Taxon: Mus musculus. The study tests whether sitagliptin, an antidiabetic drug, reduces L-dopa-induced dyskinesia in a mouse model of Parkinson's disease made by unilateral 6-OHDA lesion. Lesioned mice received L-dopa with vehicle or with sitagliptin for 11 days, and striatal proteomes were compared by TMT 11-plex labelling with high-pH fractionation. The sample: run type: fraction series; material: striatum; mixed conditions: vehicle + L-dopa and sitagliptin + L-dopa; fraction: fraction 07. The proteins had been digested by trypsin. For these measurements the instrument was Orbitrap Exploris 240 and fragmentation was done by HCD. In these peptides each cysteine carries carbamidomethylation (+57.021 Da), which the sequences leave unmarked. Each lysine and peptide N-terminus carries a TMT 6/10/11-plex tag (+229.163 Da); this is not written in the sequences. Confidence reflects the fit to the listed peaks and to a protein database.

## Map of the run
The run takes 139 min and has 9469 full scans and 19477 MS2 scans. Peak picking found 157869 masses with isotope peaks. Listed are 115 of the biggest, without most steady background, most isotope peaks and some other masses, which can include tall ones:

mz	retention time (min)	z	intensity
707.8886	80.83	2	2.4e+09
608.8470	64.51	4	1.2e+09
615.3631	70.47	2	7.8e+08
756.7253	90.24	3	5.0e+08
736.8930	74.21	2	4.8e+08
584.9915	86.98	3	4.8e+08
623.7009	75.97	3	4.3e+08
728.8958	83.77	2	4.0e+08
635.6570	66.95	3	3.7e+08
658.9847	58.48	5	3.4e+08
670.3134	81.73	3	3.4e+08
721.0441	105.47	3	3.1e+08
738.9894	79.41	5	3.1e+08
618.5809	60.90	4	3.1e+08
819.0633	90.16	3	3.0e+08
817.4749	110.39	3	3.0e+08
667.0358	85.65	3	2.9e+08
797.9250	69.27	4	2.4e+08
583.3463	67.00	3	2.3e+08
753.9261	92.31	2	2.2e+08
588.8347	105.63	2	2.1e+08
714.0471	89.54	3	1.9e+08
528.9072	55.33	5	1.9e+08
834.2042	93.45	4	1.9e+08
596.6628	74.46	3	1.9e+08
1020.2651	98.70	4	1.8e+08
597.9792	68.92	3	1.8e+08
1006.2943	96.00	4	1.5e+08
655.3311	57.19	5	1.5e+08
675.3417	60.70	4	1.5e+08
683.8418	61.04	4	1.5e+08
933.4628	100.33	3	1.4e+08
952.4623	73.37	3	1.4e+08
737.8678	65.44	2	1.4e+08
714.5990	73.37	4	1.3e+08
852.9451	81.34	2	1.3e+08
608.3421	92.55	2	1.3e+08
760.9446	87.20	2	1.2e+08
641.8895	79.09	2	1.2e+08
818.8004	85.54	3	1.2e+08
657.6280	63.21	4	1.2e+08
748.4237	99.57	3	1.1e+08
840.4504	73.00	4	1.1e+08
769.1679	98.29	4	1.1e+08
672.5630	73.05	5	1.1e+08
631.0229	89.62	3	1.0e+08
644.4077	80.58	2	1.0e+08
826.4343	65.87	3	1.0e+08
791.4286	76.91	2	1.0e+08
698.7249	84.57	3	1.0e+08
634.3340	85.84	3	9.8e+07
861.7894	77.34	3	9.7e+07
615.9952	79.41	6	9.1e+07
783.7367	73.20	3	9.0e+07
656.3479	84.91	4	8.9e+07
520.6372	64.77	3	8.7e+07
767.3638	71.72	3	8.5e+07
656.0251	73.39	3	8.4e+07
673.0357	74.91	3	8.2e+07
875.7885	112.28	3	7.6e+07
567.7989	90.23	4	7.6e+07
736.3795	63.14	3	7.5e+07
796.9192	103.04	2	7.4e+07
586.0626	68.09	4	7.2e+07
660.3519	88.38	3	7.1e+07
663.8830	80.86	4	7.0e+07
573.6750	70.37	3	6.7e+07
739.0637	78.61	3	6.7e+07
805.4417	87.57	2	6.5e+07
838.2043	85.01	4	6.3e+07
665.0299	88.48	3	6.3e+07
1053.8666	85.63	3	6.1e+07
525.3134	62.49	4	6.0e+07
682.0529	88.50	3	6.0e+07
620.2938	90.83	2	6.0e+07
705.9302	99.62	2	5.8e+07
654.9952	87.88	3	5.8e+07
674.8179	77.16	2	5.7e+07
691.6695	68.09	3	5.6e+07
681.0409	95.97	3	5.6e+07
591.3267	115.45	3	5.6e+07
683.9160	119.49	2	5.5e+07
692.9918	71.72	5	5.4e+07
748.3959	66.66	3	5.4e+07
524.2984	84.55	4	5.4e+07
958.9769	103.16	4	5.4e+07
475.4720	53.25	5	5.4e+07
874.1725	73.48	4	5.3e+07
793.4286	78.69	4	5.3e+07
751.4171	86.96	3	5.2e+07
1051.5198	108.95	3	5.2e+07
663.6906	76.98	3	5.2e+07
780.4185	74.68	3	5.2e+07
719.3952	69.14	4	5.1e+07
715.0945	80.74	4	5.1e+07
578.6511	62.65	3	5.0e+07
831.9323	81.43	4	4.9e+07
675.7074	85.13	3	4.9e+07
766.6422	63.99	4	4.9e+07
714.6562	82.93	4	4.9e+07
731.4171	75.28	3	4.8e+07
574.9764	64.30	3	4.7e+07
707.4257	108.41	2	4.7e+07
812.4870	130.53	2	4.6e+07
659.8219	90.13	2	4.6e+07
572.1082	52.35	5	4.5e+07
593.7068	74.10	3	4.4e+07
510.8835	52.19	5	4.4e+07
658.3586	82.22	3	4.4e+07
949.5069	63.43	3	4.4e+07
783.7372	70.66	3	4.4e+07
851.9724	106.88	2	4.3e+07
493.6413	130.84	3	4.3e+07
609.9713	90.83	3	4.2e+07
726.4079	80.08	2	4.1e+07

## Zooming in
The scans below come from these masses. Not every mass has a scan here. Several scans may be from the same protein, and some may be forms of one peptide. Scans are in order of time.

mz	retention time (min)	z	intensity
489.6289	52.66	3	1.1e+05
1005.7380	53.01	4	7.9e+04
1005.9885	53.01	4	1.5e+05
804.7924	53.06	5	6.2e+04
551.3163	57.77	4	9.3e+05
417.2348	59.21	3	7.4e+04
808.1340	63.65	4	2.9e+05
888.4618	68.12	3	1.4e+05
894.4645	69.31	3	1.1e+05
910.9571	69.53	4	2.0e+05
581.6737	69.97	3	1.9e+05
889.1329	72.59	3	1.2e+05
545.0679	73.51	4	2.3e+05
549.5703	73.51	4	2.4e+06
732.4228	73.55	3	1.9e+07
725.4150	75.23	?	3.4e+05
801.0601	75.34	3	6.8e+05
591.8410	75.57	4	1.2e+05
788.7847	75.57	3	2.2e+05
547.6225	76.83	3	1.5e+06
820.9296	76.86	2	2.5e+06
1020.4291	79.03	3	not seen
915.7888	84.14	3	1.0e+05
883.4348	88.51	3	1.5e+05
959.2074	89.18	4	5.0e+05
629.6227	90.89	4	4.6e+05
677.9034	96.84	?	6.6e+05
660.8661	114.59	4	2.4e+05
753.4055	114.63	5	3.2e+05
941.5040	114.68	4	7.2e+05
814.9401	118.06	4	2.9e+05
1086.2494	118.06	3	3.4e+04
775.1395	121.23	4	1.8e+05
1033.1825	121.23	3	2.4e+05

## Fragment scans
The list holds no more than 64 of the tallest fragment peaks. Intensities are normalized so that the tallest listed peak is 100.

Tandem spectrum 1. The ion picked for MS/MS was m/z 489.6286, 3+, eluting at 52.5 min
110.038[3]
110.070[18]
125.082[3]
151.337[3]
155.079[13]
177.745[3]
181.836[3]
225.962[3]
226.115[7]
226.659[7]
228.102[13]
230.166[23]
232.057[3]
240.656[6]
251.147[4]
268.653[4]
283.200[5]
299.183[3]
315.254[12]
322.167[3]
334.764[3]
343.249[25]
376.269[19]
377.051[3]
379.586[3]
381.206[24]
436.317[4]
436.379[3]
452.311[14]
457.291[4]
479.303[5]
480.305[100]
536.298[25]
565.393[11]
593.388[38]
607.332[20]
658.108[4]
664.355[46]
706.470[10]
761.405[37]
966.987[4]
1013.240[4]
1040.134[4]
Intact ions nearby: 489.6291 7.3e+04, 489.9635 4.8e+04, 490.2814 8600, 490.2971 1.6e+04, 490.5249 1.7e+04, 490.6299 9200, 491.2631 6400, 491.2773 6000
First choice: LHLLPGACK
Estimated probability: 99%
From: Double C2-like domain-containing protein alpha (Doc2a, Q7TNF0)
Matched peaks:
- 480.305: b2
- 664.355: y4
- 593.388: b3
- 761.405: y5
- 343.249: b1
- 536.298: y2
- 381.206: y5 2+
- 230.166: cleaved tag
- 607.332: y3
- 376.269: y1
- 110.070: immonium H
- 452.311: a2
- 155.079: PG internal
- 315.254: a1
- 565.393: a3
- 706.470: b4
- 226.115: PGA internal
- 240.656: b2 2+
- 268.653: y2 2+
- 457.291: b7-H2O 2+
- 251.147: HL internal

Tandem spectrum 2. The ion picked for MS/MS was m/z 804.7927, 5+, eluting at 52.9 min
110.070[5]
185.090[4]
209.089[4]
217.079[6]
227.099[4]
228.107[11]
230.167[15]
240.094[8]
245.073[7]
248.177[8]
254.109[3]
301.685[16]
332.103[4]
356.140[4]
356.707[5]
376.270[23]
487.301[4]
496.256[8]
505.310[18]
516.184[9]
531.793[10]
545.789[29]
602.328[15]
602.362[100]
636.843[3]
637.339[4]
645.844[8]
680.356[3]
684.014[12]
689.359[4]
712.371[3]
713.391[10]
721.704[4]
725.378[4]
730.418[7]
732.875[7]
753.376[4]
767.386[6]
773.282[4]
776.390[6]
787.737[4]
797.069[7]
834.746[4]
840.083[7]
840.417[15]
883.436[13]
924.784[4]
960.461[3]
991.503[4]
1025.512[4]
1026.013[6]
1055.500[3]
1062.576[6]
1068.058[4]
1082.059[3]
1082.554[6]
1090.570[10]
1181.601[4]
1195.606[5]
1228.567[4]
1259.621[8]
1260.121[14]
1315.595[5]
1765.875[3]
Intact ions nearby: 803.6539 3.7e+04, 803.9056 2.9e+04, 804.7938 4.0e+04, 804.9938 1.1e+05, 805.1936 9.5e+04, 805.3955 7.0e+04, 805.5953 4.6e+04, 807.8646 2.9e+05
First choice: VRSGSGMSVISSSSVDQRLPEEPSSEDEQQPEK
Estimated probability: 99%
From: Intersectin-1 (Itsn1, Q9Z0R4)
Matched peaks:
- 602.362: y3
- 545.789: b9 2+
- 376.270: y1
- 505.310: y2
- 301.685: y3 2+
- 602.328: b10 2+
- 230.167: cleaved tag
- 840.417: b22 3+ 13C
- 1260.121: b22 2+ 13C
- 883.436: b16 2+
- 684.014: b18 3+
- 1090.570: b9
- 713.391: y4-NH3
- 516.184: PSSED internal
- 645.844: b11 2+
- 496.256: b8 2+
- 1259.621: b22 2+
- 840.083: b22 3+
- 245.073: ED internal
- 730.418: y4
- 732.875: b13 2+
- 797.069: b21 3+
- 767.386: b14-H2O 2+
- 217.079: SE internal
- 1026.013: b18 2+ 13C
- 1062.576: a9
- 776.390: b14 2+
- 1082.554: b19 2+ 13C
- 356.707: y4-H2O 2+
- 209.089: PE-H2O internal
- 721.704: b19 3+
- 227.099: PE internal
- 991.503: b8
- 185.090: PS internal
- 356.140: PEE internal
- 689.359: b12 2+
- 637.339: b11-H2O 2+ 13C
- 332.103: SED internal
- 1025.512: b18 2+
- 487.301: y2-H2O
- 1055.500: y16-NH3 2+
- 1765.875: b16
- 636.843: b11-H2O 2+
- 680.356: b12-H2O 2+
- 1082.059: b19 2+

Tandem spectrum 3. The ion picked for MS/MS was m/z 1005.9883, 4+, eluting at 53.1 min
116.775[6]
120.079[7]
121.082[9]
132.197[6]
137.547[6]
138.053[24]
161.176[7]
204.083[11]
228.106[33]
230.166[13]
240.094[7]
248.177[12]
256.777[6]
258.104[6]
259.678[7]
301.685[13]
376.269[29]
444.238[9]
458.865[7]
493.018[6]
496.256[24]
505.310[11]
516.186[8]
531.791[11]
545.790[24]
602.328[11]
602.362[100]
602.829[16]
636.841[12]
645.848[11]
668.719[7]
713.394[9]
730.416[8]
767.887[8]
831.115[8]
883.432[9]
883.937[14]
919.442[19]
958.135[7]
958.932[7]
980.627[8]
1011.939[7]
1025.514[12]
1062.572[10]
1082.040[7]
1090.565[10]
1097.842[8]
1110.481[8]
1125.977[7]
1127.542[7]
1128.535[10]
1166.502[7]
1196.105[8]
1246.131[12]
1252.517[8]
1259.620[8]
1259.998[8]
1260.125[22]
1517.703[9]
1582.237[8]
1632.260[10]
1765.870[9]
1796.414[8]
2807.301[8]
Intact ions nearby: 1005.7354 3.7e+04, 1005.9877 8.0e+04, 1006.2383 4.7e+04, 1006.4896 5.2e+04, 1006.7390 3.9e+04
First choice: VRSGSGMSVISSSSVDQRLPEEPSSEDEQQPEK with an M+1 precursor
Estimated probability: 60%
Other candidates: VRSGSGMSVISSSSVDQRLPEEPSSEDEQ(deam)QPEK (5%); something unlisted (35%)
From: Intersectin-1 (Itsn1, Q9Z0R4), if the peptide is right
Matched peaks for the first candidate:
- 602.362: y3
- 376.269: y1
- 545.790: b9 2+
- 496.256: b8 2+
- 1260.125: b22 2+ 13C
- 602.829: b10 2+ 13C
- 883.937: b16 2+ 13C
- 230.166: cleaved tag
- 301.685: y3 2+
- 1025.514: b18 2+
- 636.841: b11-H2O 2+
- 602.328: b10 2+
- 645.848: b11 2+
- 505.310: y2
- 1062.572: a9
- 1090.565: b9
- 883.432: b16 2+
- 1765.870: b16
- 713.394: y4-NH3
- 1259.620: b22 2+
- 516.186: PSSED internal
- 730.416: y4

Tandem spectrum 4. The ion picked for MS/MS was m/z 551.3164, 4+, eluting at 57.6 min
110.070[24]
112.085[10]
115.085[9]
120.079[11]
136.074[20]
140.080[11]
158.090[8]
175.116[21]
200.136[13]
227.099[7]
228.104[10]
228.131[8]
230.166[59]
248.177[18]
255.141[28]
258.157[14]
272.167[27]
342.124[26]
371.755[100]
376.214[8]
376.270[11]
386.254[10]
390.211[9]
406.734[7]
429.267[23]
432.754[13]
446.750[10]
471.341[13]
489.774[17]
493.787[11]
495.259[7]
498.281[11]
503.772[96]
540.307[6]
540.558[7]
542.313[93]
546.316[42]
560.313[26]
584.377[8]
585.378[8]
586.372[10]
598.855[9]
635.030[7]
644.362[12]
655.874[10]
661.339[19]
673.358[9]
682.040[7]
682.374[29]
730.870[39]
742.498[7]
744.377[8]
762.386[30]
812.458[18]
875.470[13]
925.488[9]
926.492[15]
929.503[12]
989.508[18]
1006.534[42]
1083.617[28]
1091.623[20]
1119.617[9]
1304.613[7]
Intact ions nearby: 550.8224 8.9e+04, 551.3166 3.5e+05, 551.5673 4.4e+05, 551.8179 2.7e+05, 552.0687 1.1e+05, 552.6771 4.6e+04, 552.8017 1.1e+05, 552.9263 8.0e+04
First choice: ERYTINIPEDLKPR
Estimated probability: 99%
From: Cytoplasmic aconitate hydratase (Aco1, P28271)
Matched peaks:
- 371.755: y4 2+
- 503.772: b6 2+
- 542.313: y7 2+
- 230.166: cleaved tag
- 1006.534: b6
- 730.870: b10 2+
- 762.386: b4-NH3
- 1083.617: y7
- 255.141: y2-NH3
- 272.167: y2
- 342.124: PED internal
- 560.313: b7 2+
- 429.267: y5 2+
- 175.116: y1
- 136.074: immonium Y
- 1091.623: a7
- 661.339: b3-NH3
- 989.508: b6-NH3
- 812.458: PEDLK internal
- 258.157: b2 2+
- 471.341: LK internal
- 200.136: IN-CO internal
- 875.470: b5-NH3
- 644.362: b12 3+
- 498.281: b2-NH3
- 493.787: y6 2+
- 446.750: b5 2+
- 112.085: immonium R-NH3
- 655.874: y9 2+
- 390.211: b4 2+
- 598.855: y8 2+
- 1119.617: b7
- 673.358: b9 2+
- 158.090: y1-NH3
- 228.131: IN internal
- 227.099: PE internal
- 742.498: y4
- 495.259: b6-NH3 2+

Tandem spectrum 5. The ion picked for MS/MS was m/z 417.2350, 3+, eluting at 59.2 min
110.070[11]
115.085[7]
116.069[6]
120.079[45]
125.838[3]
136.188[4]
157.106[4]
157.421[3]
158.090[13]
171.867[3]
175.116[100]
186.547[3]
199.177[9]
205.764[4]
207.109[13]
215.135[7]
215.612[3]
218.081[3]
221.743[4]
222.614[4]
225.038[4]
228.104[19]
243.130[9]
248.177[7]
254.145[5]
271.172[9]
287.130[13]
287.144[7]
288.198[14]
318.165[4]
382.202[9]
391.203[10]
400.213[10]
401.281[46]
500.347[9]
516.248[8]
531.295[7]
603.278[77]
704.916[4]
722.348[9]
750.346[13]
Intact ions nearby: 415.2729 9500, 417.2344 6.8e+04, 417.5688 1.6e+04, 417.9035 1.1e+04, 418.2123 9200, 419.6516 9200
First choice: no confident match

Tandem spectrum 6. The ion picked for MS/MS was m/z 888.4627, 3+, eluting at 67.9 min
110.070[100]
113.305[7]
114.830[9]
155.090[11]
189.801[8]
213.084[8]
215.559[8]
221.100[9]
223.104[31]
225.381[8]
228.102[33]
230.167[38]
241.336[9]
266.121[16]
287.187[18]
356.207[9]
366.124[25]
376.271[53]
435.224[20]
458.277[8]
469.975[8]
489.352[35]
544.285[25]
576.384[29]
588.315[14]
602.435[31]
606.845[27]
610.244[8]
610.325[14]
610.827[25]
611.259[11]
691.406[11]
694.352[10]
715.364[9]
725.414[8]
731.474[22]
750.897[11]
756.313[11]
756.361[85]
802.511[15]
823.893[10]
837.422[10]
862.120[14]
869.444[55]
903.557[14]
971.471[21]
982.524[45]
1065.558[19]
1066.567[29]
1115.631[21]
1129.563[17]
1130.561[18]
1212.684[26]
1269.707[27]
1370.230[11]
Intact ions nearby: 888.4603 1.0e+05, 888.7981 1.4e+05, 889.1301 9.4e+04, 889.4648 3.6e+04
First choice: GS(-h2o)TSPDLLM(ox)HQGPPDTAEIIK
Estimated probability: 55%
Other candidates: GSTS(-h2o)PDLLM(ox)HQGPPDTAEIIK (15%); GST(-h2o)SPDLLM(ox)HQGPPDTAEIIK (10%); GSTSPD(-h2o)LLM(ox)HQGPPDTAEIIK (5%)
From: Alpha-ketoglutarate dehydrogenase component 4 (Kgd4, Q9CQX8)
Matched peaks for the first candidate:
- 110.070: immonium H
- 756.361: b6
- 869.444: b7
- 376.271: y1
- 982.524: b8
- 230.167: cleaved tag
- 489.352: y2
- 602.435: y3
- 606.845: y9 2+
- 1269.707: y10
- 1212.684: y9
- 544.285: b4
- 731.474: y4
- 1115.631: y8
- 1065.558: b9-CH4SO
- 287.187: b1
- 1130.561: b9 13C
- 1129.563: b9
- 266.121: HQ internal
- 802.511: y5
- 903.557: y6
- 611.259: PPDTAE internal
- 356.207: b2
- 213.084: PD internal

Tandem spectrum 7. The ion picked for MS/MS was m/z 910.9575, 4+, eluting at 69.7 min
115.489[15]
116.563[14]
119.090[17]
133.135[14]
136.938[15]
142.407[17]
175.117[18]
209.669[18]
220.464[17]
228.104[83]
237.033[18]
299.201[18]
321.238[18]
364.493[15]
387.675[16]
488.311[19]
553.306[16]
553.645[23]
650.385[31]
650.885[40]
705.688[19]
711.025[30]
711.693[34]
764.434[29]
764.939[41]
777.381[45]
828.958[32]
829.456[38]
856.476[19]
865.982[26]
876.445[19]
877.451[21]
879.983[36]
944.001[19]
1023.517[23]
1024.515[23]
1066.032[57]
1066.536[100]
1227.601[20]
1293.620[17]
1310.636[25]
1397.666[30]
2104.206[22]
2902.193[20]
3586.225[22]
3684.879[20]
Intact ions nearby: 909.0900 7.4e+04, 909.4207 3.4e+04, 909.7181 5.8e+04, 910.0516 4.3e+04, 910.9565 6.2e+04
First choice: RKAETPASVEETEEDLSGTQ(deam)FVCETVIR
Estimated probability: 50%
Other candidates: RKAETPASVEETEEDLSGTQFVCETVIR with an M+1 precursor (40%)
From: Next to BRCA1 gene 1 protein (Nbr1, P97432)
Matched peaks for the first candidate:
- 1066.536: b15 2+ 13C
- 1066.032: b15 2+
- 777.381: y6
- 764.939: b10 2+ 13C
- 650.885: b8 2+ 13C
- 829.456: b11 2+ 13C
- 828.958: b11 2+
- 650.385: b8 2+
- 1397.666: y12
- 711.025: b15 3+
- 764.434: b10 2+
- 1310.636: y11
- 1024.515: y8 13C
- 1023.517: y8
- 877.451: y7 13C
- 488.311: y4
- 944.001: b13 2+
- 876.445: y7
- 175.117: y1

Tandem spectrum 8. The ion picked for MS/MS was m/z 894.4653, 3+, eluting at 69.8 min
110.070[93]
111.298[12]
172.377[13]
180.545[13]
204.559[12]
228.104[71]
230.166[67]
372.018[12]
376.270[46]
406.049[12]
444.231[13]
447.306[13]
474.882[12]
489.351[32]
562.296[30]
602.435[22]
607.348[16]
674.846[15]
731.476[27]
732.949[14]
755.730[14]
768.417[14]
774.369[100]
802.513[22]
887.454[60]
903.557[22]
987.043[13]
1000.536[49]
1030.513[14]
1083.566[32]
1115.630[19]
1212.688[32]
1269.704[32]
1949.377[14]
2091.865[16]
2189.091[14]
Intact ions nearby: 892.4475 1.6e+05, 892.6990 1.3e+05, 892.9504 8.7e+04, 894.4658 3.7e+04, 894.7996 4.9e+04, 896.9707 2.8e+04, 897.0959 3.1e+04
First choice: GSTSPDLLM(ox)HQGPPDTAEIIK
Estimated probability: 99%
From: Alpha-ketoglutarate dehydrogenase component 4 (Kgd4, Q9CQX8)
Matched peaks:
- 774.369: b6
- 110.070: immonium H
- 230.166: cleaved tag
- 887.454: b7
- 1000.536: b8
- 376.270: y1
- 1212.688: y9
- 489.351: y2
- 1083.566: b9-CH4SO
- 1269.704: y10
- 562.296: b4
- 731.476: y4
- 903.557: y6
- 802.513: y5
- 602.435: y3
- 1115.630: y8

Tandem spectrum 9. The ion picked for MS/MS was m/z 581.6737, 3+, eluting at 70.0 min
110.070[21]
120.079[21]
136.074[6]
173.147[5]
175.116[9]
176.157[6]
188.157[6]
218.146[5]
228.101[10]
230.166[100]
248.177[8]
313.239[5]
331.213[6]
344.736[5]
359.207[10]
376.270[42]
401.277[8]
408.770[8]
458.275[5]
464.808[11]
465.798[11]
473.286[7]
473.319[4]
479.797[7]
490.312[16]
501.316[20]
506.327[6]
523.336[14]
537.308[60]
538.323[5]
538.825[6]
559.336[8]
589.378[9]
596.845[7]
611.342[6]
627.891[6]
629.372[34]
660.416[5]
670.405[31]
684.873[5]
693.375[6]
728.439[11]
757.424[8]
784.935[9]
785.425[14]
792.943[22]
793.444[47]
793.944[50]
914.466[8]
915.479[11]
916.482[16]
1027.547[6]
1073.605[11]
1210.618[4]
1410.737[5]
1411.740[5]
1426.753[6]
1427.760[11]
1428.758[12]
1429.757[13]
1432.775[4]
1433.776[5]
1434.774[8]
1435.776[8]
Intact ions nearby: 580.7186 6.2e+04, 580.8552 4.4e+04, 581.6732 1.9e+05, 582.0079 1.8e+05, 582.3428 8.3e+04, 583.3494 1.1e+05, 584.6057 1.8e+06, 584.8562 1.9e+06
First choice: EKLEDFFK
Estimated probability: 99%
From: Sorting nexin-6 (Snx6, Q6P8X1)
Matched peaks:
- 230.166: cleaved tag
- 537.308: b5 2+
- 376.270: y1
- 670.405: y3
- 120.079: immonium F
- 785.425: y4
- 523.336: y2
- 1073.605: b5
- 359.207: b1
- 914.466: y5
- 479.797: b4 2+
- 331.213: a1
- 1027.547: y6

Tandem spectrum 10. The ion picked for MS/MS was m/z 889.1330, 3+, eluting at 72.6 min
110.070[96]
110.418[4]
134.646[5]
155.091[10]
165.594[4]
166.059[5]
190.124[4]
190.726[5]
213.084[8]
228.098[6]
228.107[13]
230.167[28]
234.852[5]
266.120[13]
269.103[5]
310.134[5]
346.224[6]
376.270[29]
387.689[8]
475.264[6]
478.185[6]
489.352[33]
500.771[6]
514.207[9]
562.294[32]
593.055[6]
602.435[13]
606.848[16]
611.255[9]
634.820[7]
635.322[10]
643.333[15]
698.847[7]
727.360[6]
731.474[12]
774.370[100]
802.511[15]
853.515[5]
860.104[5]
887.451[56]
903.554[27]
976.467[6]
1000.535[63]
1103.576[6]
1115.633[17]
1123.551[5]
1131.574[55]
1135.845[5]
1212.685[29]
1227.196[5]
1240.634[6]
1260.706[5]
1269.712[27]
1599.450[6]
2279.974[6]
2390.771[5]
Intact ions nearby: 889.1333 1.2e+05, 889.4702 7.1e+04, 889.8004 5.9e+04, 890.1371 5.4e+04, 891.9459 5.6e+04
Against scan 8, this peptide measures about 16.00 Da lighter. The peaks in common include that scan's y2, y3, y4, y5, y6, y8, y9 and y10.
First choice: GSTSPDLLMHQGPPDTAEIIK
Estimated probability: 99%
From: Alpha-ketoglutarate dehydrogenase component 4 (Kgd4, Q9CQX8)
Matched peaks:
- 774.370: b6
- 110.070: immonium H
- 1000.535: b8
- 887.451: b7
- 1131.574: b9
- 489.352: y2
- 562.294: b4
- 1212.685: y9
- 376.270: y1
- 230.167: cleaved tag
- 903.554: y6
- 1269.712: y10
- 1115.633: y8
- 606.848: y9 2+
- 802.511: y5
- 602.435: y3
- 266.120: HQ internal
- 731.474: y4
- 635.322: b10 2+ 13C
- 514.207: PDTAE internal
- 611.255: PPDTAE internal
- 213.084: PD internal
- 634.820: b10 2+
- 698.847: b11 2+
- 346.224: a2
- 1103.576: a9
- 475.264: b3
- 727.360: b12 2+
- 269.103: MH internal
- 310.134: PPD internal

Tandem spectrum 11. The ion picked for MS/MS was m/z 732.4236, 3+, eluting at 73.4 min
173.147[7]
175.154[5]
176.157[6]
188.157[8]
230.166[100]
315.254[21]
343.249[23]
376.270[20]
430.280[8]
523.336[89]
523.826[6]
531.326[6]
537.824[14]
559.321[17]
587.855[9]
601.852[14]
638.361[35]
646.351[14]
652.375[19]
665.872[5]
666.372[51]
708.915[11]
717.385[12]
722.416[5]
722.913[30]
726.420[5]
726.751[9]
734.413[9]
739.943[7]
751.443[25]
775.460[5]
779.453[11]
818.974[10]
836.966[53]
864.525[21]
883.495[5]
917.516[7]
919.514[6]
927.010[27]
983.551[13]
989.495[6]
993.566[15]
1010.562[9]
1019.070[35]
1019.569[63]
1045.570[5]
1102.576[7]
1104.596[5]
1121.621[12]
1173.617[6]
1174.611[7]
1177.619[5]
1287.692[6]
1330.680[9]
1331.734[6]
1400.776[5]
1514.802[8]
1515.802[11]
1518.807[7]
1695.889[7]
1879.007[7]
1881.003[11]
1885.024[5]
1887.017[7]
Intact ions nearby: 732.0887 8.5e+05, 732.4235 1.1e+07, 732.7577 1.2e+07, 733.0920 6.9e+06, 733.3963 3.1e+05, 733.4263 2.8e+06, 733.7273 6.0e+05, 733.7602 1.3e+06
First choice: ISESAKQELIDFK
Estimated probability: 99%
From: Sorting nexin-6 (Snx6, Q6P8X1)
Matched peaks:
- 230.166: cleaved tag
- 523.336: y2
- 836.966: b11 2+
- 666.372: b8 2+
- 638.361: y3
- 722.913: b9 2+
- 927.010: y12 2+
- 751.443: y4
- 343.249: b1
- 315.254: a1
- 864.525: y5
- 376.270: y1
- 559.321: b3
- 993.566: y6
- 646.351: b4
- 601.852: b7 2+
- 537.824: b6 2+
- 1121.621: y7
- 717.385: b5
- 779.453: b10 2+
- 818.974: y10 2+
- 726.751: precursor-NH3 3+
- 734.413: y4-NH3
- 430.280: b2
- 739.943: y8 2+
- 531.326: a3
- 1331.734: b8
- 726.420: precursor-H2O 3+
- 775.460: y9 2+
- 883.495: y11 2+
- 1104.596: y7-NH3

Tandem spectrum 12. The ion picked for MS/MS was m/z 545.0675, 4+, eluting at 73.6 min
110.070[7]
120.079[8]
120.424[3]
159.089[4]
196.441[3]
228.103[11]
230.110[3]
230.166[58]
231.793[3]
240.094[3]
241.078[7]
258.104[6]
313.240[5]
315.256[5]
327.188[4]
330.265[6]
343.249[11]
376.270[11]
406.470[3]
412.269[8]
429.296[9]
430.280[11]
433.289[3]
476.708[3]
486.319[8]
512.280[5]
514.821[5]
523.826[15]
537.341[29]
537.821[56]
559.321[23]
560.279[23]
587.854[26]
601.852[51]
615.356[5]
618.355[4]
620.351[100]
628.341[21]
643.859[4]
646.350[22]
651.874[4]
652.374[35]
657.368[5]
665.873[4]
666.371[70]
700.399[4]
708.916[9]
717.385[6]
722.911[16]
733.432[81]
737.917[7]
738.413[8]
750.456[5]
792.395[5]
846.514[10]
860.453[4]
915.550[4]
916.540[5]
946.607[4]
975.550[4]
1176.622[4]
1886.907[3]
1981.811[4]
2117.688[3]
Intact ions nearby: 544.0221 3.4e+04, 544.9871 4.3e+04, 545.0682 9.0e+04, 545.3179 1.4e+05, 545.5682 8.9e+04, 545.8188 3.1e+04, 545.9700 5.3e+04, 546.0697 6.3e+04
Against scan 11, this peptide measures about 18.01 Da lighter. The peaks in common include that scan's b3, b4, b5, b6 2+, b7 2+, b8 2+, b9 2+ and y1. Shifted by that mass: that scan's y3 to 620.351, y4 to 733.432, y5 to 846.514, y6 to 975.550.
First choice: ISESAKQELID(-h2o)FK
Estimated probability: 90%
From: Sorting nexin-6 (Snx6, Q6P8X1)
Matched peaks:
- 620.351: y3
- 733.432: y4
- 666.371: b8 2+
- 230.166: cleaved tag
- 537.821: b6 2+
- 601.852: b7 2+
- 559.321: b3
- 646.350: b4
- 628.341: b4-H2O
- 722.911: b9 2+
- 430.280: b2
- 343.249: b1
- 376.270: y1
- 846.514: y5
- 429.296: AK internal
- 120.079: immonium F
- 412.269: b2-H2O
- 486.319: KQ internal
- 717.385: b5
- 258.104: QE internal
- 657.368: b8-H2O 2+
- 615.356: KQE internal
- 315.256: a1
- 618.355: a4
- 975.550: y6
- 230.110: QE-CO internal
- 240.094: QE-H2O internal

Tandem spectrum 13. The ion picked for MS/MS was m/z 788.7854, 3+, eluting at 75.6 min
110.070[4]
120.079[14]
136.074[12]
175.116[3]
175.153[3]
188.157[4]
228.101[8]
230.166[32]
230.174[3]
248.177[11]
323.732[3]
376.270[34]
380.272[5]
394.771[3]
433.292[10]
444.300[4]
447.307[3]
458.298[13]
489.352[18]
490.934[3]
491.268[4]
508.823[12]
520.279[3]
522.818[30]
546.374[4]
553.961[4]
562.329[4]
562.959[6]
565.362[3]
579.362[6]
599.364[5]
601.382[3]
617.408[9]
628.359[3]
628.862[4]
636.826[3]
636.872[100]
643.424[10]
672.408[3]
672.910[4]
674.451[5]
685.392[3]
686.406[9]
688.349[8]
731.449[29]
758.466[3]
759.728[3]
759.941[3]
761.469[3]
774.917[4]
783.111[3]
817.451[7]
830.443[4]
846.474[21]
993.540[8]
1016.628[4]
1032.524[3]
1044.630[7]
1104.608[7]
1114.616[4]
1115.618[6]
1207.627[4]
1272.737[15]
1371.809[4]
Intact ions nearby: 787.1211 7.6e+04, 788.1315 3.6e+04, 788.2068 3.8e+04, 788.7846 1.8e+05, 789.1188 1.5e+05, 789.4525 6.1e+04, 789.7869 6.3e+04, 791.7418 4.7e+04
First choice: SKLQEIDVFN(deam)NQLK
Estimated probability: 99%
From: Intersectin-1 (Itsn1, Q9Z0R4)
Matched peaks:
- 636.872: b7 2+
- 376.270: y1
- 230.166: cleaved tag
- 522.818: b5 2+
- 731.449: y4
- 846.474: y5
- 489.352: y2
- 1272.737: b7
- 120.079: immonium F
- 458.298: b4 2+
- 617.408: y3
- 686.406: b8 2+
- 993.540: y6
- 1044.630: b5
- 817.451: b10 2+
- 579.362: b6 2+
- 674.451: b2
- 1371.809: b8
- 628.862: b7-NH3 2+ 13C
- 1207.627: y8
- 628.359: b7-NH3 2+
- 783.111: precursor-NH3 3+
- 759.941: b9 2+

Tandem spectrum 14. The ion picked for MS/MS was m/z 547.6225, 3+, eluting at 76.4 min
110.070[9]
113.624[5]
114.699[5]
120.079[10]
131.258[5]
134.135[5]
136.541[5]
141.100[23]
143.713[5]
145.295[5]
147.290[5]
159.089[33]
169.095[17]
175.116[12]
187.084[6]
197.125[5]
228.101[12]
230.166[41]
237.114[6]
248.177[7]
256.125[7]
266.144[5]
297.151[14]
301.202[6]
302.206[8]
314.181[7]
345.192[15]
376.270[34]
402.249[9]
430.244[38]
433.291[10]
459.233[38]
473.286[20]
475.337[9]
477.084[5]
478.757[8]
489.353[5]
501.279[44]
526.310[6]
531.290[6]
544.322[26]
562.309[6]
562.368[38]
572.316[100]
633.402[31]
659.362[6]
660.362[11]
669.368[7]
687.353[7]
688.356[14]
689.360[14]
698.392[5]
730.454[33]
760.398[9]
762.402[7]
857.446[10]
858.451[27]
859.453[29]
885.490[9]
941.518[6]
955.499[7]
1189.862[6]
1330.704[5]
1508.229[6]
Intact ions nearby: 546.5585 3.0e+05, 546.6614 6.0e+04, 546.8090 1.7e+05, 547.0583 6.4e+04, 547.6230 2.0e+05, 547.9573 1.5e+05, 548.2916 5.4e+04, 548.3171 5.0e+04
First choice: AEAWPPAQISWR
Estimated probability: 99%
From: Intercellular adhesion molecule 5 (Icam5, Q60625)
Matched peaks:
- 501.279: b3
- 230.166: cleaved tag
- 430.244: b2
- 159.089: immonium W
- 473.286: a3
- 297.151: PAQ internal
- 689.360: y5
- 175.116: y1
- 857.446: y7
- 760.398: y6
- 402.249: a2
- 687.353: b4
- 301.202: b1
- 659.362: a4
- 266.144: PPA internal

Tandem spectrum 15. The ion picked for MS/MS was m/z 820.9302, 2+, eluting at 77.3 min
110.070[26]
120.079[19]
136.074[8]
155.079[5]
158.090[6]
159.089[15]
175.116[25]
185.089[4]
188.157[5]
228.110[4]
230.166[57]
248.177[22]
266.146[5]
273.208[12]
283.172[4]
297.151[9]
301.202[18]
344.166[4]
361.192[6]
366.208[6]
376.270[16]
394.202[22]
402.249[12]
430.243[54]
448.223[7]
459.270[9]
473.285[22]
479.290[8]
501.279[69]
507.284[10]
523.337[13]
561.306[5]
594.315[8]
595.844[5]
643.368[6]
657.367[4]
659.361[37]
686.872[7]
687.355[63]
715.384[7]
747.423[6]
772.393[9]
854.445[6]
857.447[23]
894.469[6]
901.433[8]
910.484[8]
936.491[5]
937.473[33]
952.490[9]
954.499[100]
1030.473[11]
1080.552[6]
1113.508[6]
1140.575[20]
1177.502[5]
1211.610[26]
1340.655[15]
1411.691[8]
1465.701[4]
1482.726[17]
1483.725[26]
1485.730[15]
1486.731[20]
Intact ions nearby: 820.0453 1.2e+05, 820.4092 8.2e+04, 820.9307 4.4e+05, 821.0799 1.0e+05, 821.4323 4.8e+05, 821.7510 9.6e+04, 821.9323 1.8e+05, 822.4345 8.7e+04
The same neutral mass as scan 14, at another charge. The peaks in common include that scan's b1, b2, b3, b4, y1 and y7.
First choice: AEAWPPAQISWR
Estimated probability: 99%
From: Intercellular adhesion molecule 5 (Icam5, Q60625)
Matched peaks:
- 954.499: y8
- 501.279: b3
- 687.355: b4
- 230.166: cleaved tag
- 430.243: b2
- 659.361: a4
- 937.473: y8-NH3
- 1211.610: y10
- 175.116: y1
- 857.447: y7
- 394.202: PPAQ internal
- 473.285: a3
- 1140.575: y9
- 301.202: b1
- 1340.655: y11
- 159.089: immonium W
- 402.249: a2
- 273.208: a1
- 507.284: PPAQI internal
- 952.490: b7
- 297.151: PAQ internal
- 594.315: PPAQIS internal
- 448.223: y3
- 1080.552: b8
- 158.090: y1-NH3
- 361.192: y2
- 561.306: y4
- 266.146: PPA internal
- 936.491: y8-H2O
- 344.166: y2-NH3

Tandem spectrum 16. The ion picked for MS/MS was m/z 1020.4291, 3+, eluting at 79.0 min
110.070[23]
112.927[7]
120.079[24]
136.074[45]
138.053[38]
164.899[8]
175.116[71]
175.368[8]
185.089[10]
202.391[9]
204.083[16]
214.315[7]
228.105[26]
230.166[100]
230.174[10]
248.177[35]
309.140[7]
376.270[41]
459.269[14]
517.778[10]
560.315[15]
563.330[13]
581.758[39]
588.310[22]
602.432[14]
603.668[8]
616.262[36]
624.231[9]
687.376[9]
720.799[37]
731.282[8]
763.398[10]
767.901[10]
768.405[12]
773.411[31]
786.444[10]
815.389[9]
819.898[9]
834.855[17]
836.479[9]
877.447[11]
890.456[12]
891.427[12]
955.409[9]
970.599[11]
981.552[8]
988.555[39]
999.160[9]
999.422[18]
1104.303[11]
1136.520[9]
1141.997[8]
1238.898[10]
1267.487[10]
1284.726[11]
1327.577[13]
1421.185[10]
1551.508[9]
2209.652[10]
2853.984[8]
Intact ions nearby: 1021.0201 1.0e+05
First choice: SAAEM(ox)YGSSFDLDYDFQRDYYDR
Estimated probability: 90%
From: a variant or close relative of Heterogeneous nuclear ribonucleoproteins C1/C2 (Hnrnpc, Q9Z204)
Matched peaks:
- 230.166: cleaved tag
- 175.116: y1
- 136.074: immonium Y
- 581.758: y8 2+
- 720.799: y10 2+
- 616.262: y4
- 120.079: immonium F
- 588.310: b4
- 834.855: y12 2+
- 560.315: a4
- 459.269: b3
- 1327.577: b11-CH4SO
- 891.427: b7-CH4SO
- 731.282: y5

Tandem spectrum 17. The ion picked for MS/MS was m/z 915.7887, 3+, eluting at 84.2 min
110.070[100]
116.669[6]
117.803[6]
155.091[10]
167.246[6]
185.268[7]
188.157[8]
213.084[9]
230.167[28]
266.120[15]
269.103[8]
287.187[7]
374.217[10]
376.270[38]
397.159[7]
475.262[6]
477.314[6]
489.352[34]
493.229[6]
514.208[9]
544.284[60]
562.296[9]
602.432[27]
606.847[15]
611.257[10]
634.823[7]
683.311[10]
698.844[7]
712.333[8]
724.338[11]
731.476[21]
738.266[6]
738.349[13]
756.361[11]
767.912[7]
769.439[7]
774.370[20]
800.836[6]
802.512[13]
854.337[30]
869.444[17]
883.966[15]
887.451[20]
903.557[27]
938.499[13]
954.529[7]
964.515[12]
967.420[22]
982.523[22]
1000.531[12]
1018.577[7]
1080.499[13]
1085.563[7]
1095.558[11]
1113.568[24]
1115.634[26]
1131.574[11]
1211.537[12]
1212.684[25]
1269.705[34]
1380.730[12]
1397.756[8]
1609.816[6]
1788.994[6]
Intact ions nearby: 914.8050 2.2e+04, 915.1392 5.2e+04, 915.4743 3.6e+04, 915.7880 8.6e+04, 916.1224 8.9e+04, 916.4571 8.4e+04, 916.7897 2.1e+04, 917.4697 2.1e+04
Compared with scan 10, this peptide measures about 79.97 Da heavier. Shared peaks include that scan's y3, y4, y5, y6, y8, y9, y9 2+ and y10. Moved by the same mass: scan 10's b6 to 854.337, b7 to 967.420, b8 to 1080.499, b9 to 1211.537.
First choice: GSTS(ph)PDLLMHQGPPDTAEIIK
Estimated probability: 90%
From: Alpha-ketoglutarate dehydrogenase component 4 (Kgd4, Q9CQX8)
Matched peaks:
- 110.070: immonium H
- 544.284: b4-H3PO4
- 376.270: y1
- 489.352: y2
- 1269.705: y10
- 854.337: b6
- 230.167: cleaved tag
- 602.432: y3
- 903.557: y6
- 1115.634: y8
- 1212.684: y9
- 1113.568: b9-H3PO4
- 982.523: b8-H3PO4
- 967.420: b7
- 731.476: y4
- 869.444: b7-H3PO4
- 606.847: y9 2+
- 266.120: HQ internal
- 1080.499: b8
- 802.512: y5
- 1211.537: b9
- 1380.730: y11-NH3
- 756.361: b6-H3PO4
- 611.257: PPDTAE internal
- 374.217: b2
- 514.208: PDTAE internal
- 213.084: PD internal
- 1397.756: y11
- 269.103: MH internal
- 287.187: b1
- 1018.577: y7
- 397.159: MHQ internal
- 767.912: y12 2+
- 475.262: b3

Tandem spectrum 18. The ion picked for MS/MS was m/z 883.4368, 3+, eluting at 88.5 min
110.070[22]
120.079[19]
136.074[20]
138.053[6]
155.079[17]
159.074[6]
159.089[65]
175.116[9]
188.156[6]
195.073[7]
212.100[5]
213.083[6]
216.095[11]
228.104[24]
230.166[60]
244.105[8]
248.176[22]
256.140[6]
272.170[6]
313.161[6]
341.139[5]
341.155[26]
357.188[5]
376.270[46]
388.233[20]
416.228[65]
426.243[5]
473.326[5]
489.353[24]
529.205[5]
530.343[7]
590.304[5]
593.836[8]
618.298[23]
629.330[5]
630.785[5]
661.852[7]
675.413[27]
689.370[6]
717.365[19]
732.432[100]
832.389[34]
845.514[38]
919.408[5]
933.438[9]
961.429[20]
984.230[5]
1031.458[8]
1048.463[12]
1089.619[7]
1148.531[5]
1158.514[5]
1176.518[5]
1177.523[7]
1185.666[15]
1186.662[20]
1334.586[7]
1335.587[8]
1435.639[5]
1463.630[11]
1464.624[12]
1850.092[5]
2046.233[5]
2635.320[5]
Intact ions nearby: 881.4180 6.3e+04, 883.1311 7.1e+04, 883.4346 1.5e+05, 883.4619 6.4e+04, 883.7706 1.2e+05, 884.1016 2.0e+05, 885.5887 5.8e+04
First choice: GEW(ox)VDESQTGEPGWLGGELK
Estimated probability: 90%
From: a variant or close relative of Intersectin-1 (Itsn1, Q9Z0R4)
Matched peaks:
- 732.432: y5
- 159.089: immonium W
- 416.228: b2
- 230.166: cleaved tag
- 376.270: y1
- 845.514: y6
- 832.389: b5
- 675.413: y4
- 341.155: PGW internal
- 489.353: y2
- 618.298: b3
- 1186.662: y9 13C
- 388.233: a2
- 961.429: b6
- 717.365: b4
- 155.079: PG internal
- 1185.666: y9
- 1464.624: b11 13C
- 1048.463: b7
- 1463.630: b11
- 216.095: SQ internal
- 933.438: a6
- 244.105: GW internal
- 1335.587: b10 13C
- 1177.523: b8 13C
- 1334.586: b10
- 159.074: TG internal
- 689.370: a4
- 1148.531: a8
- 1176.518: b8
- 357.188: GWL internal
- 1158.514: b8-H2O
- 341.139: GEPG internal
- 1435.639: a11
- 590.304: a3

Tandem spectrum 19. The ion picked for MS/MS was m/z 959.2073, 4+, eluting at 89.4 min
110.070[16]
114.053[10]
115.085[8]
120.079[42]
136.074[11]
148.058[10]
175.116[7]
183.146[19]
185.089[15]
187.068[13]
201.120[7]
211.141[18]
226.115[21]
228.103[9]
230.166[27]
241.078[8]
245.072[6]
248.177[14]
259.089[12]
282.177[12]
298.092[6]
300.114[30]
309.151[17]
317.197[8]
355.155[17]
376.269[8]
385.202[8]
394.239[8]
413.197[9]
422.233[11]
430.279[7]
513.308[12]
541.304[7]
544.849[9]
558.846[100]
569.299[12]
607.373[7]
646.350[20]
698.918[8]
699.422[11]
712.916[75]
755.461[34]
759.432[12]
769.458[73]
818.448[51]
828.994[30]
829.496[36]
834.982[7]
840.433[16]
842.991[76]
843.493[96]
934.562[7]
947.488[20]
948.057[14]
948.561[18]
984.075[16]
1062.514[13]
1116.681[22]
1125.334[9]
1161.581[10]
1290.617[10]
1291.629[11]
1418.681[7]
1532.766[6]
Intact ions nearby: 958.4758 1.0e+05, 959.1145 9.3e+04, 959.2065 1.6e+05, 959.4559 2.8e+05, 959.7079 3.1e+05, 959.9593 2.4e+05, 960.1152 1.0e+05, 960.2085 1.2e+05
First choice: SISEIKPPNLFPLAPQEITHCHDEDDDEE
Estimated probability: 90%
From: Cytosolic purine 5'-nucleotidase (Nt5c2, Q3V1L4)
Matched peaks:
- 558.846: b6 2+
- 843.493: b11 2+ 13C
- 842.991: b11 2+
- 712.916: b9 2+
- 769.458: b10 2+
- 120.079: immonium F
- 230.166: cleaved tag
- 1116.681: b6
- 646.350: b4
- 948.561: b13 2+ 13C
- 355.155: PQE internal
- 309.151: PPN internal
- 110.070: immonium H
- 948.057: b13 2+
- 282.177: PLA internal
- 259.089: y2-H2O
- 759.432: b5
- 569.299: PPNLF internal
- 422.233: PPNL internal
- 148.058: y1
- 317.197: b1
- 607.373: b7 2+
- 430.279: b2

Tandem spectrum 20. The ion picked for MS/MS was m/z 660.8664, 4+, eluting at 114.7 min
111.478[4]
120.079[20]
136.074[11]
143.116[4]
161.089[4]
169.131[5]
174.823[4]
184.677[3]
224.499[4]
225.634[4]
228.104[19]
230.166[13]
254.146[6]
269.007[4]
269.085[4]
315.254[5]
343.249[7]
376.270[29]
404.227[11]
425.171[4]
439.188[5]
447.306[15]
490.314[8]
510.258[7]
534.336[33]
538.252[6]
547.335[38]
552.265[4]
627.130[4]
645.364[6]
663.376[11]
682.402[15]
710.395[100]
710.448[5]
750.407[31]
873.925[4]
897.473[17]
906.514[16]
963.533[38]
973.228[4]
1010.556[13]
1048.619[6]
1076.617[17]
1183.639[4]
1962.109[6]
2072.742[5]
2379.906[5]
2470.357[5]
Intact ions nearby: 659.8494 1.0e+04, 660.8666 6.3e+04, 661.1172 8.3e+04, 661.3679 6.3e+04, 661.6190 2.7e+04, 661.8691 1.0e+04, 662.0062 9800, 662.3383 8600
First choice: IFGYPVGIIGNNGVLFSESAK
Estimated probability: 99%
From: Methylcrotonoyl-CoA carboxylase beta chain, mitochondrial (Mccc2, Q3ULD5)
Matched peaks:
- 710.395: b4
- 547.335: b3
- 963.533: b7
- 534.336: y3
- 750.407: y5
- 376.270: y1
- 120.079: immonium F
- 897.473: y6
- 1076.617: b8
- 906.514: b6
- 682.402: a4
- 447.306: y2
- 1010.556: y7
- 230.166: cleaved tag
- 663.376: y4
- 136.074: immonium Y
- 490.314: b2
- 343.249: b1
- 254.146: PVG internal
- 1048.619: a8
- 645.364: y4-H2O
- 315.254: a1

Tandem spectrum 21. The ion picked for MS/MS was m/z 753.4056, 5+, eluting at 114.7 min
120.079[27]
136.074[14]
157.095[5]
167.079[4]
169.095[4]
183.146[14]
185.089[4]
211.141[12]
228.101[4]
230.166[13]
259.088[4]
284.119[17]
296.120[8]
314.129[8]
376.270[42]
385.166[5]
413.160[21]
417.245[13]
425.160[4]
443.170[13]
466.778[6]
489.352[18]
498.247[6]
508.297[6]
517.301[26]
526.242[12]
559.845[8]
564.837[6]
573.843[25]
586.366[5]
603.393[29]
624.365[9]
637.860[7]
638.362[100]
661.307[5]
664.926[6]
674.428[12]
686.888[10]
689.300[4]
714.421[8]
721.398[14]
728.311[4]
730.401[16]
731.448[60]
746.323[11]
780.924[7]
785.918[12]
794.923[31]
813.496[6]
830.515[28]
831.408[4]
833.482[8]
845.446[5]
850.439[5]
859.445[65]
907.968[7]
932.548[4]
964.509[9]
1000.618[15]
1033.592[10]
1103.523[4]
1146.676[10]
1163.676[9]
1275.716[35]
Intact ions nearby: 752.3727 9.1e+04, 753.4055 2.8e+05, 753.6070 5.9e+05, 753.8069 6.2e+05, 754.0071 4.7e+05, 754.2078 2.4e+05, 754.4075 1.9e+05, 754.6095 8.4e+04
First choice: KMDVTIEPSEEPLFPADELYGIVGANLK
Estimated probability: 99%
From: Methylcrotonoyl-CoA carboxylase beta chain, mitochondrial (Mccc2, Q3ULD5)
Matched peaks:
- 638.362: b7 2+
- 859.445: b11 2+
- 731.448: y5
- 376.270: y1
- 1275.716: b7
- 794.923: b10 2+
- 603.393: y3
- 830.515: y6
- 120.079: immonium F
- 517.301: b5 2+
- 573.843: b6 2+
- 413.160: PADE internal
- 489.352: y2
- 284.119: PAD internal
- 730.401: b9 2+
- 1000.618: y8
- 183.146: PL-CO internal
- 136.074: immonium Y
- 721.398: b9-H2O 2+
- 443.170: EPSE internal
- 230.166: cleaved tag
- 417.245: b3 2+
- 785.918: b10-H2O 2+
- 526.242: PADEL internal
- 674.428: y4
- 211.141: PL internal
- 686.888: b8 2+
- 1146.676: b6
- 1033.592: b5
- 1163.676: y9
- 964.509: b13 2+
- 296.120: EPS-H2O internal
- 314.129: EPS internal
- 833.482: b3
- 714.421: y5-NH3
- 907.968: b12 2+
- 813.496: y6-NH3
- 466.778: b4 2+
- 508.297: b5-H2O 2+
- 564.837: b6-H2O 2+
- 157.095: VG internal
- 850.439: b11-H2O 2+
- 586.366: y3-NH3
- 185.089: PS internal
- 169.095: PA internal
- 689.300: PADELY internal
- 932.548: b4
- 167.079: PS-H2O internal
- 259.088: EE internal

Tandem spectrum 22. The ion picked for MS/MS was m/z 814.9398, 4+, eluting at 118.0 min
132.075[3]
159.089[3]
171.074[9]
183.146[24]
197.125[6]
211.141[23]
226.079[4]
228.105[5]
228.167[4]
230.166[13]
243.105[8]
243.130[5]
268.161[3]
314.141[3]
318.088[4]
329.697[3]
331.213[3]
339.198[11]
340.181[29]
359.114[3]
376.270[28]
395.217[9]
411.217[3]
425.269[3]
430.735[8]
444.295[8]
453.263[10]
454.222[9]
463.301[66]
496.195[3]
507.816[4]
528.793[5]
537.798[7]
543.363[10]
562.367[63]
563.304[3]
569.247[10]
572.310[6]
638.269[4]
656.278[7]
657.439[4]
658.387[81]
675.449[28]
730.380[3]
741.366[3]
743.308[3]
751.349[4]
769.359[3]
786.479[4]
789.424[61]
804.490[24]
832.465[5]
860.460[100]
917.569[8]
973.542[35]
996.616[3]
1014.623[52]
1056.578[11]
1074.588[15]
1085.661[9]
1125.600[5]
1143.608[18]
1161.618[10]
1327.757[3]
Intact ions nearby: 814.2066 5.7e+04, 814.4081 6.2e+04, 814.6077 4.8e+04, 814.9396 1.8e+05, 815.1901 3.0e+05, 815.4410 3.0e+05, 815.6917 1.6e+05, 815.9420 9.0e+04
First choice: TLVDMALTSPLQDDSINQAPLEIVSK
Estimated probability: 99%
From: C-Maf-inducing protein (Cmip, Q9D486)
Matched peaks:
- 860.460: b6
- 658.387: b4
- 463.301: y2
- 562.367: y3
- 789.424: b5
- 1014.623: y7
- 973.542: b7
- 340.181: PLE internal
- 675.449: y4
- 376.270: y1
- 804.490: y5
- 183.146: PL-CO internal
- 211.141: PL internal
- 1143.608: b9-H2O
- 1074.588: b8
- 230.166: cleaved tag
- 1056.578: b8-H2O
- 339.198: PLQ internal
- 1161.618: b9
- 543.363: b3
- 569.247: PLQDD internal
- 453.263: PLEI internal
- 454.222: PLQD internal
- 1085.661: y8
- 917.569: y6
- 444.295: b2
- 243.105: NQ internal
- 656.278: PLQDDS internal
- 243.130: LE internal
- 832.465: a6
- 507.816: y7 2+
- 657.439: y4-H2O
- 786.479: y5-H2O
- 318.088: DDS internal
- 359.114: QDD internal
- 411.217: APLE internal
- 1327.757: y10
- 996.616: y7-H2O
- 314.141: NQA internal
- 331.213: b1

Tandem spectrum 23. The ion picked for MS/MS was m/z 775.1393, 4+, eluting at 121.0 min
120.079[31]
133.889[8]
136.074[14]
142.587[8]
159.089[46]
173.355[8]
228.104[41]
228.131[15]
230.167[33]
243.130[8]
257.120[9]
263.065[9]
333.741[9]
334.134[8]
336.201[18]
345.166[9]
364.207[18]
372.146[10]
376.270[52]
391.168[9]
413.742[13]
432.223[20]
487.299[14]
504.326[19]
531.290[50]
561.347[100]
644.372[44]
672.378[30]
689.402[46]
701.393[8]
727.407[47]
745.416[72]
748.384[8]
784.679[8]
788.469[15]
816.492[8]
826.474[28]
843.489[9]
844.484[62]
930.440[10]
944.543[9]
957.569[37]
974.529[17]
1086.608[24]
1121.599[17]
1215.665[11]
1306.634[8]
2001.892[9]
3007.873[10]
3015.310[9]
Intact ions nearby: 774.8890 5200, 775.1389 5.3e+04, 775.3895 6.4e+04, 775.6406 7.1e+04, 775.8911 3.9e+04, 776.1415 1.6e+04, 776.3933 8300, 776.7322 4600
First choice: SDVITVLEQQDM(ox)WWFGEVQGQK
Estimated probability: 99%
From: Intersectin-1 (Itsn1, Q9Z0R4)
Matched peaks:
- 561.347: y3
- 745.416: b5
- 844.484: b6
- 376.270: y1
- 531.290: b3
- 727.407: b5-H2O
- 689.402: y4
- 159.089: immonium W
- 644.372: b4
- 957.569: b7
- 230.167: cleaved tag
- 120.079: immonium F
- 672.378: y4-NH3
- 826.474: b6-H2O
- 1086.608: b8
- 432.223: b2
- 504.326: y2
- 1121.599: y8
- 974.529: y7
- 788.469: y5
- 228.131: VQ internal
- 487.299: y2-NH3
- 372.146: QQD internal
- 391.168: WFG internal
- 257.120: QQ internal
- 263.065: DM(ox) internal
- 816.492: a6
- 334.134: FGE internal
- 243.130: LE internal

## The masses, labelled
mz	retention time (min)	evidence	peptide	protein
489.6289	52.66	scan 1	LHLLPGACK	Doc2a
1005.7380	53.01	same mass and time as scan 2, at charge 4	VRSGSGMSVISSSSVDQRLPEEPSSEDEQQPEK	Itsn1
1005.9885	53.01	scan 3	VRSGSGMSVISSSSVDQRLPEEPSSEDEQQPEK with an M+1 precursor (uncertain)	Itsn1, if the peptide is right
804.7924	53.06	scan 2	VRSGSGMSVISSSSVDQRLPEEPSSEDEQQPEK	Itsn1
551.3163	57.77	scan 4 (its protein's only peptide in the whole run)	ERYTINIPEDLKPR	Aco1 (rests on one peptide)
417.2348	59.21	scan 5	unknown	-
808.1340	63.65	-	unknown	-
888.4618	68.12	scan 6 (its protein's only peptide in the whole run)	GS(-h2o)TSPDLLM(ox)HQGPPDTAEIIK (site uncertain)	Kgd4 (rests on one peptide)
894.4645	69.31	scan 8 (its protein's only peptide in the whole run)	GSTSPDLLM(ox)HQGPPDTAEIIK	Kgd4 (rests on one peptide)
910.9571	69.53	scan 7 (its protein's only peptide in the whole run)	RKAETPASVEETEEDLSGTQ(deam)FVCETVIR (uncertain)	Nbr1 (rests on one peptide)
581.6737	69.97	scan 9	EKLEDFFK	Snx6
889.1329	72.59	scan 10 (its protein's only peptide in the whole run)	GSTSPDLLMHQGPPDTAEIIK	Kgd4 (rests on one peptide)
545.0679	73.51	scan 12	ISESAKQELID(-h2o)FK	Snx6
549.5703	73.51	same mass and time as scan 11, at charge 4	ISESAKQELIDFK	Snx6
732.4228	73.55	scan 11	ISESAKQELIDFK	Snx6
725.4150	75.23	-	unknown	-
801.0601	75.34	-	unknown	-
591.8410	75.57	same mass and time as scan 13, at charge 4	SKLQEIDVFN(deam)NQLK	Itsn1
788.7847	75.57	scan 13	SKLQEIDVFN(deam)NQLK	Itsn1
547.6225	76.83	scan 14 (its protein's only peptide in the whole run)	AEAWPPAQISWR	Icam5 (rests on one peptide)
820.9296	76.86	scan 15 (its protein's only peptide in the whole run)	AEAWPPAQISWR	Icam5 (rests on one peptide)
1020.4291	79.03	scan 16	SAAEM(ox)YGSSFDLDYDFQRDYYDR	a variant or close relative of Hnrnpc
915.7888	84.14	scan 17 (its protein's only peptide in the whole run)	GSTS(ph)PDLLMHQGPPDTAEIIK	Kgd4 (rests on one peptide)
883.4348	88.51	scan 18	GEW(ox)VDESQTGEPGWLGGELK	a variant or close relative of Itsn1
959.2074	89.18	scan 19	SISEIKPPNLFPLAPQEITHCHDEDDDEE	Nt5c2
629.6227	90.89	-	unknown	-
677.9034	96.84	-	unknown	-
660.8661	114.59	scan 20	IFGYPVGIIGNNGVLFSESAK	Mccc2
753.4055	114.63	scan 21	KMDVTIEPSEEPLFPADELYGIVGANLK	Mccc2
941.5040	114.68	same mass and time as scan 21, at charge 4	KMDVTIEPSEEPLFPADELYGIVGANLK	Mccc2
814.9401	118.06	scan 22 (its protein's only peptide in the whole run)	TLVDMALTSPLQDDSINQAPLEIVSK	Cmip (rests on one peptide)
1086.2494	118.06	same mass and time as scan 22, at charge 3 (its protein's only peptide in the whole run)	TLVDMALTSPLQDDSINQAPLEIVSK	Cmip (rests on one peptide)
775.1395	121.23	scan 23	SDVITVLEQQDM(ox)WWFGEVQGQK	Itsn1
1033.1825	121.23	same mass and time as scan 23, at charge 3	SDVITVLEQQDM(ox)WWFGEVQGQK	Itsn1

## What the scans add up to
- Scans 2, 13, 18 and 23: 4 peptides of Intersectin-1 (Itsn1, Q9Z0R4) or of its close relatives. Scan 3 may belong here too.
- Scans 9, 11 and 12: 2 peptides of Sorting nexin-6 (Snx6, Q6P8X1). These scans cover residues 182-189 and 354-366 of its 406 residues.
- Scans 20 and 21: 2 peptides of Methylcrotonoyl-CoA carboxylase beta chain, mitochondrial (Mccc2, Q3ULD5). These scans cover residues 299-326 and 362-382 of its 563 residues.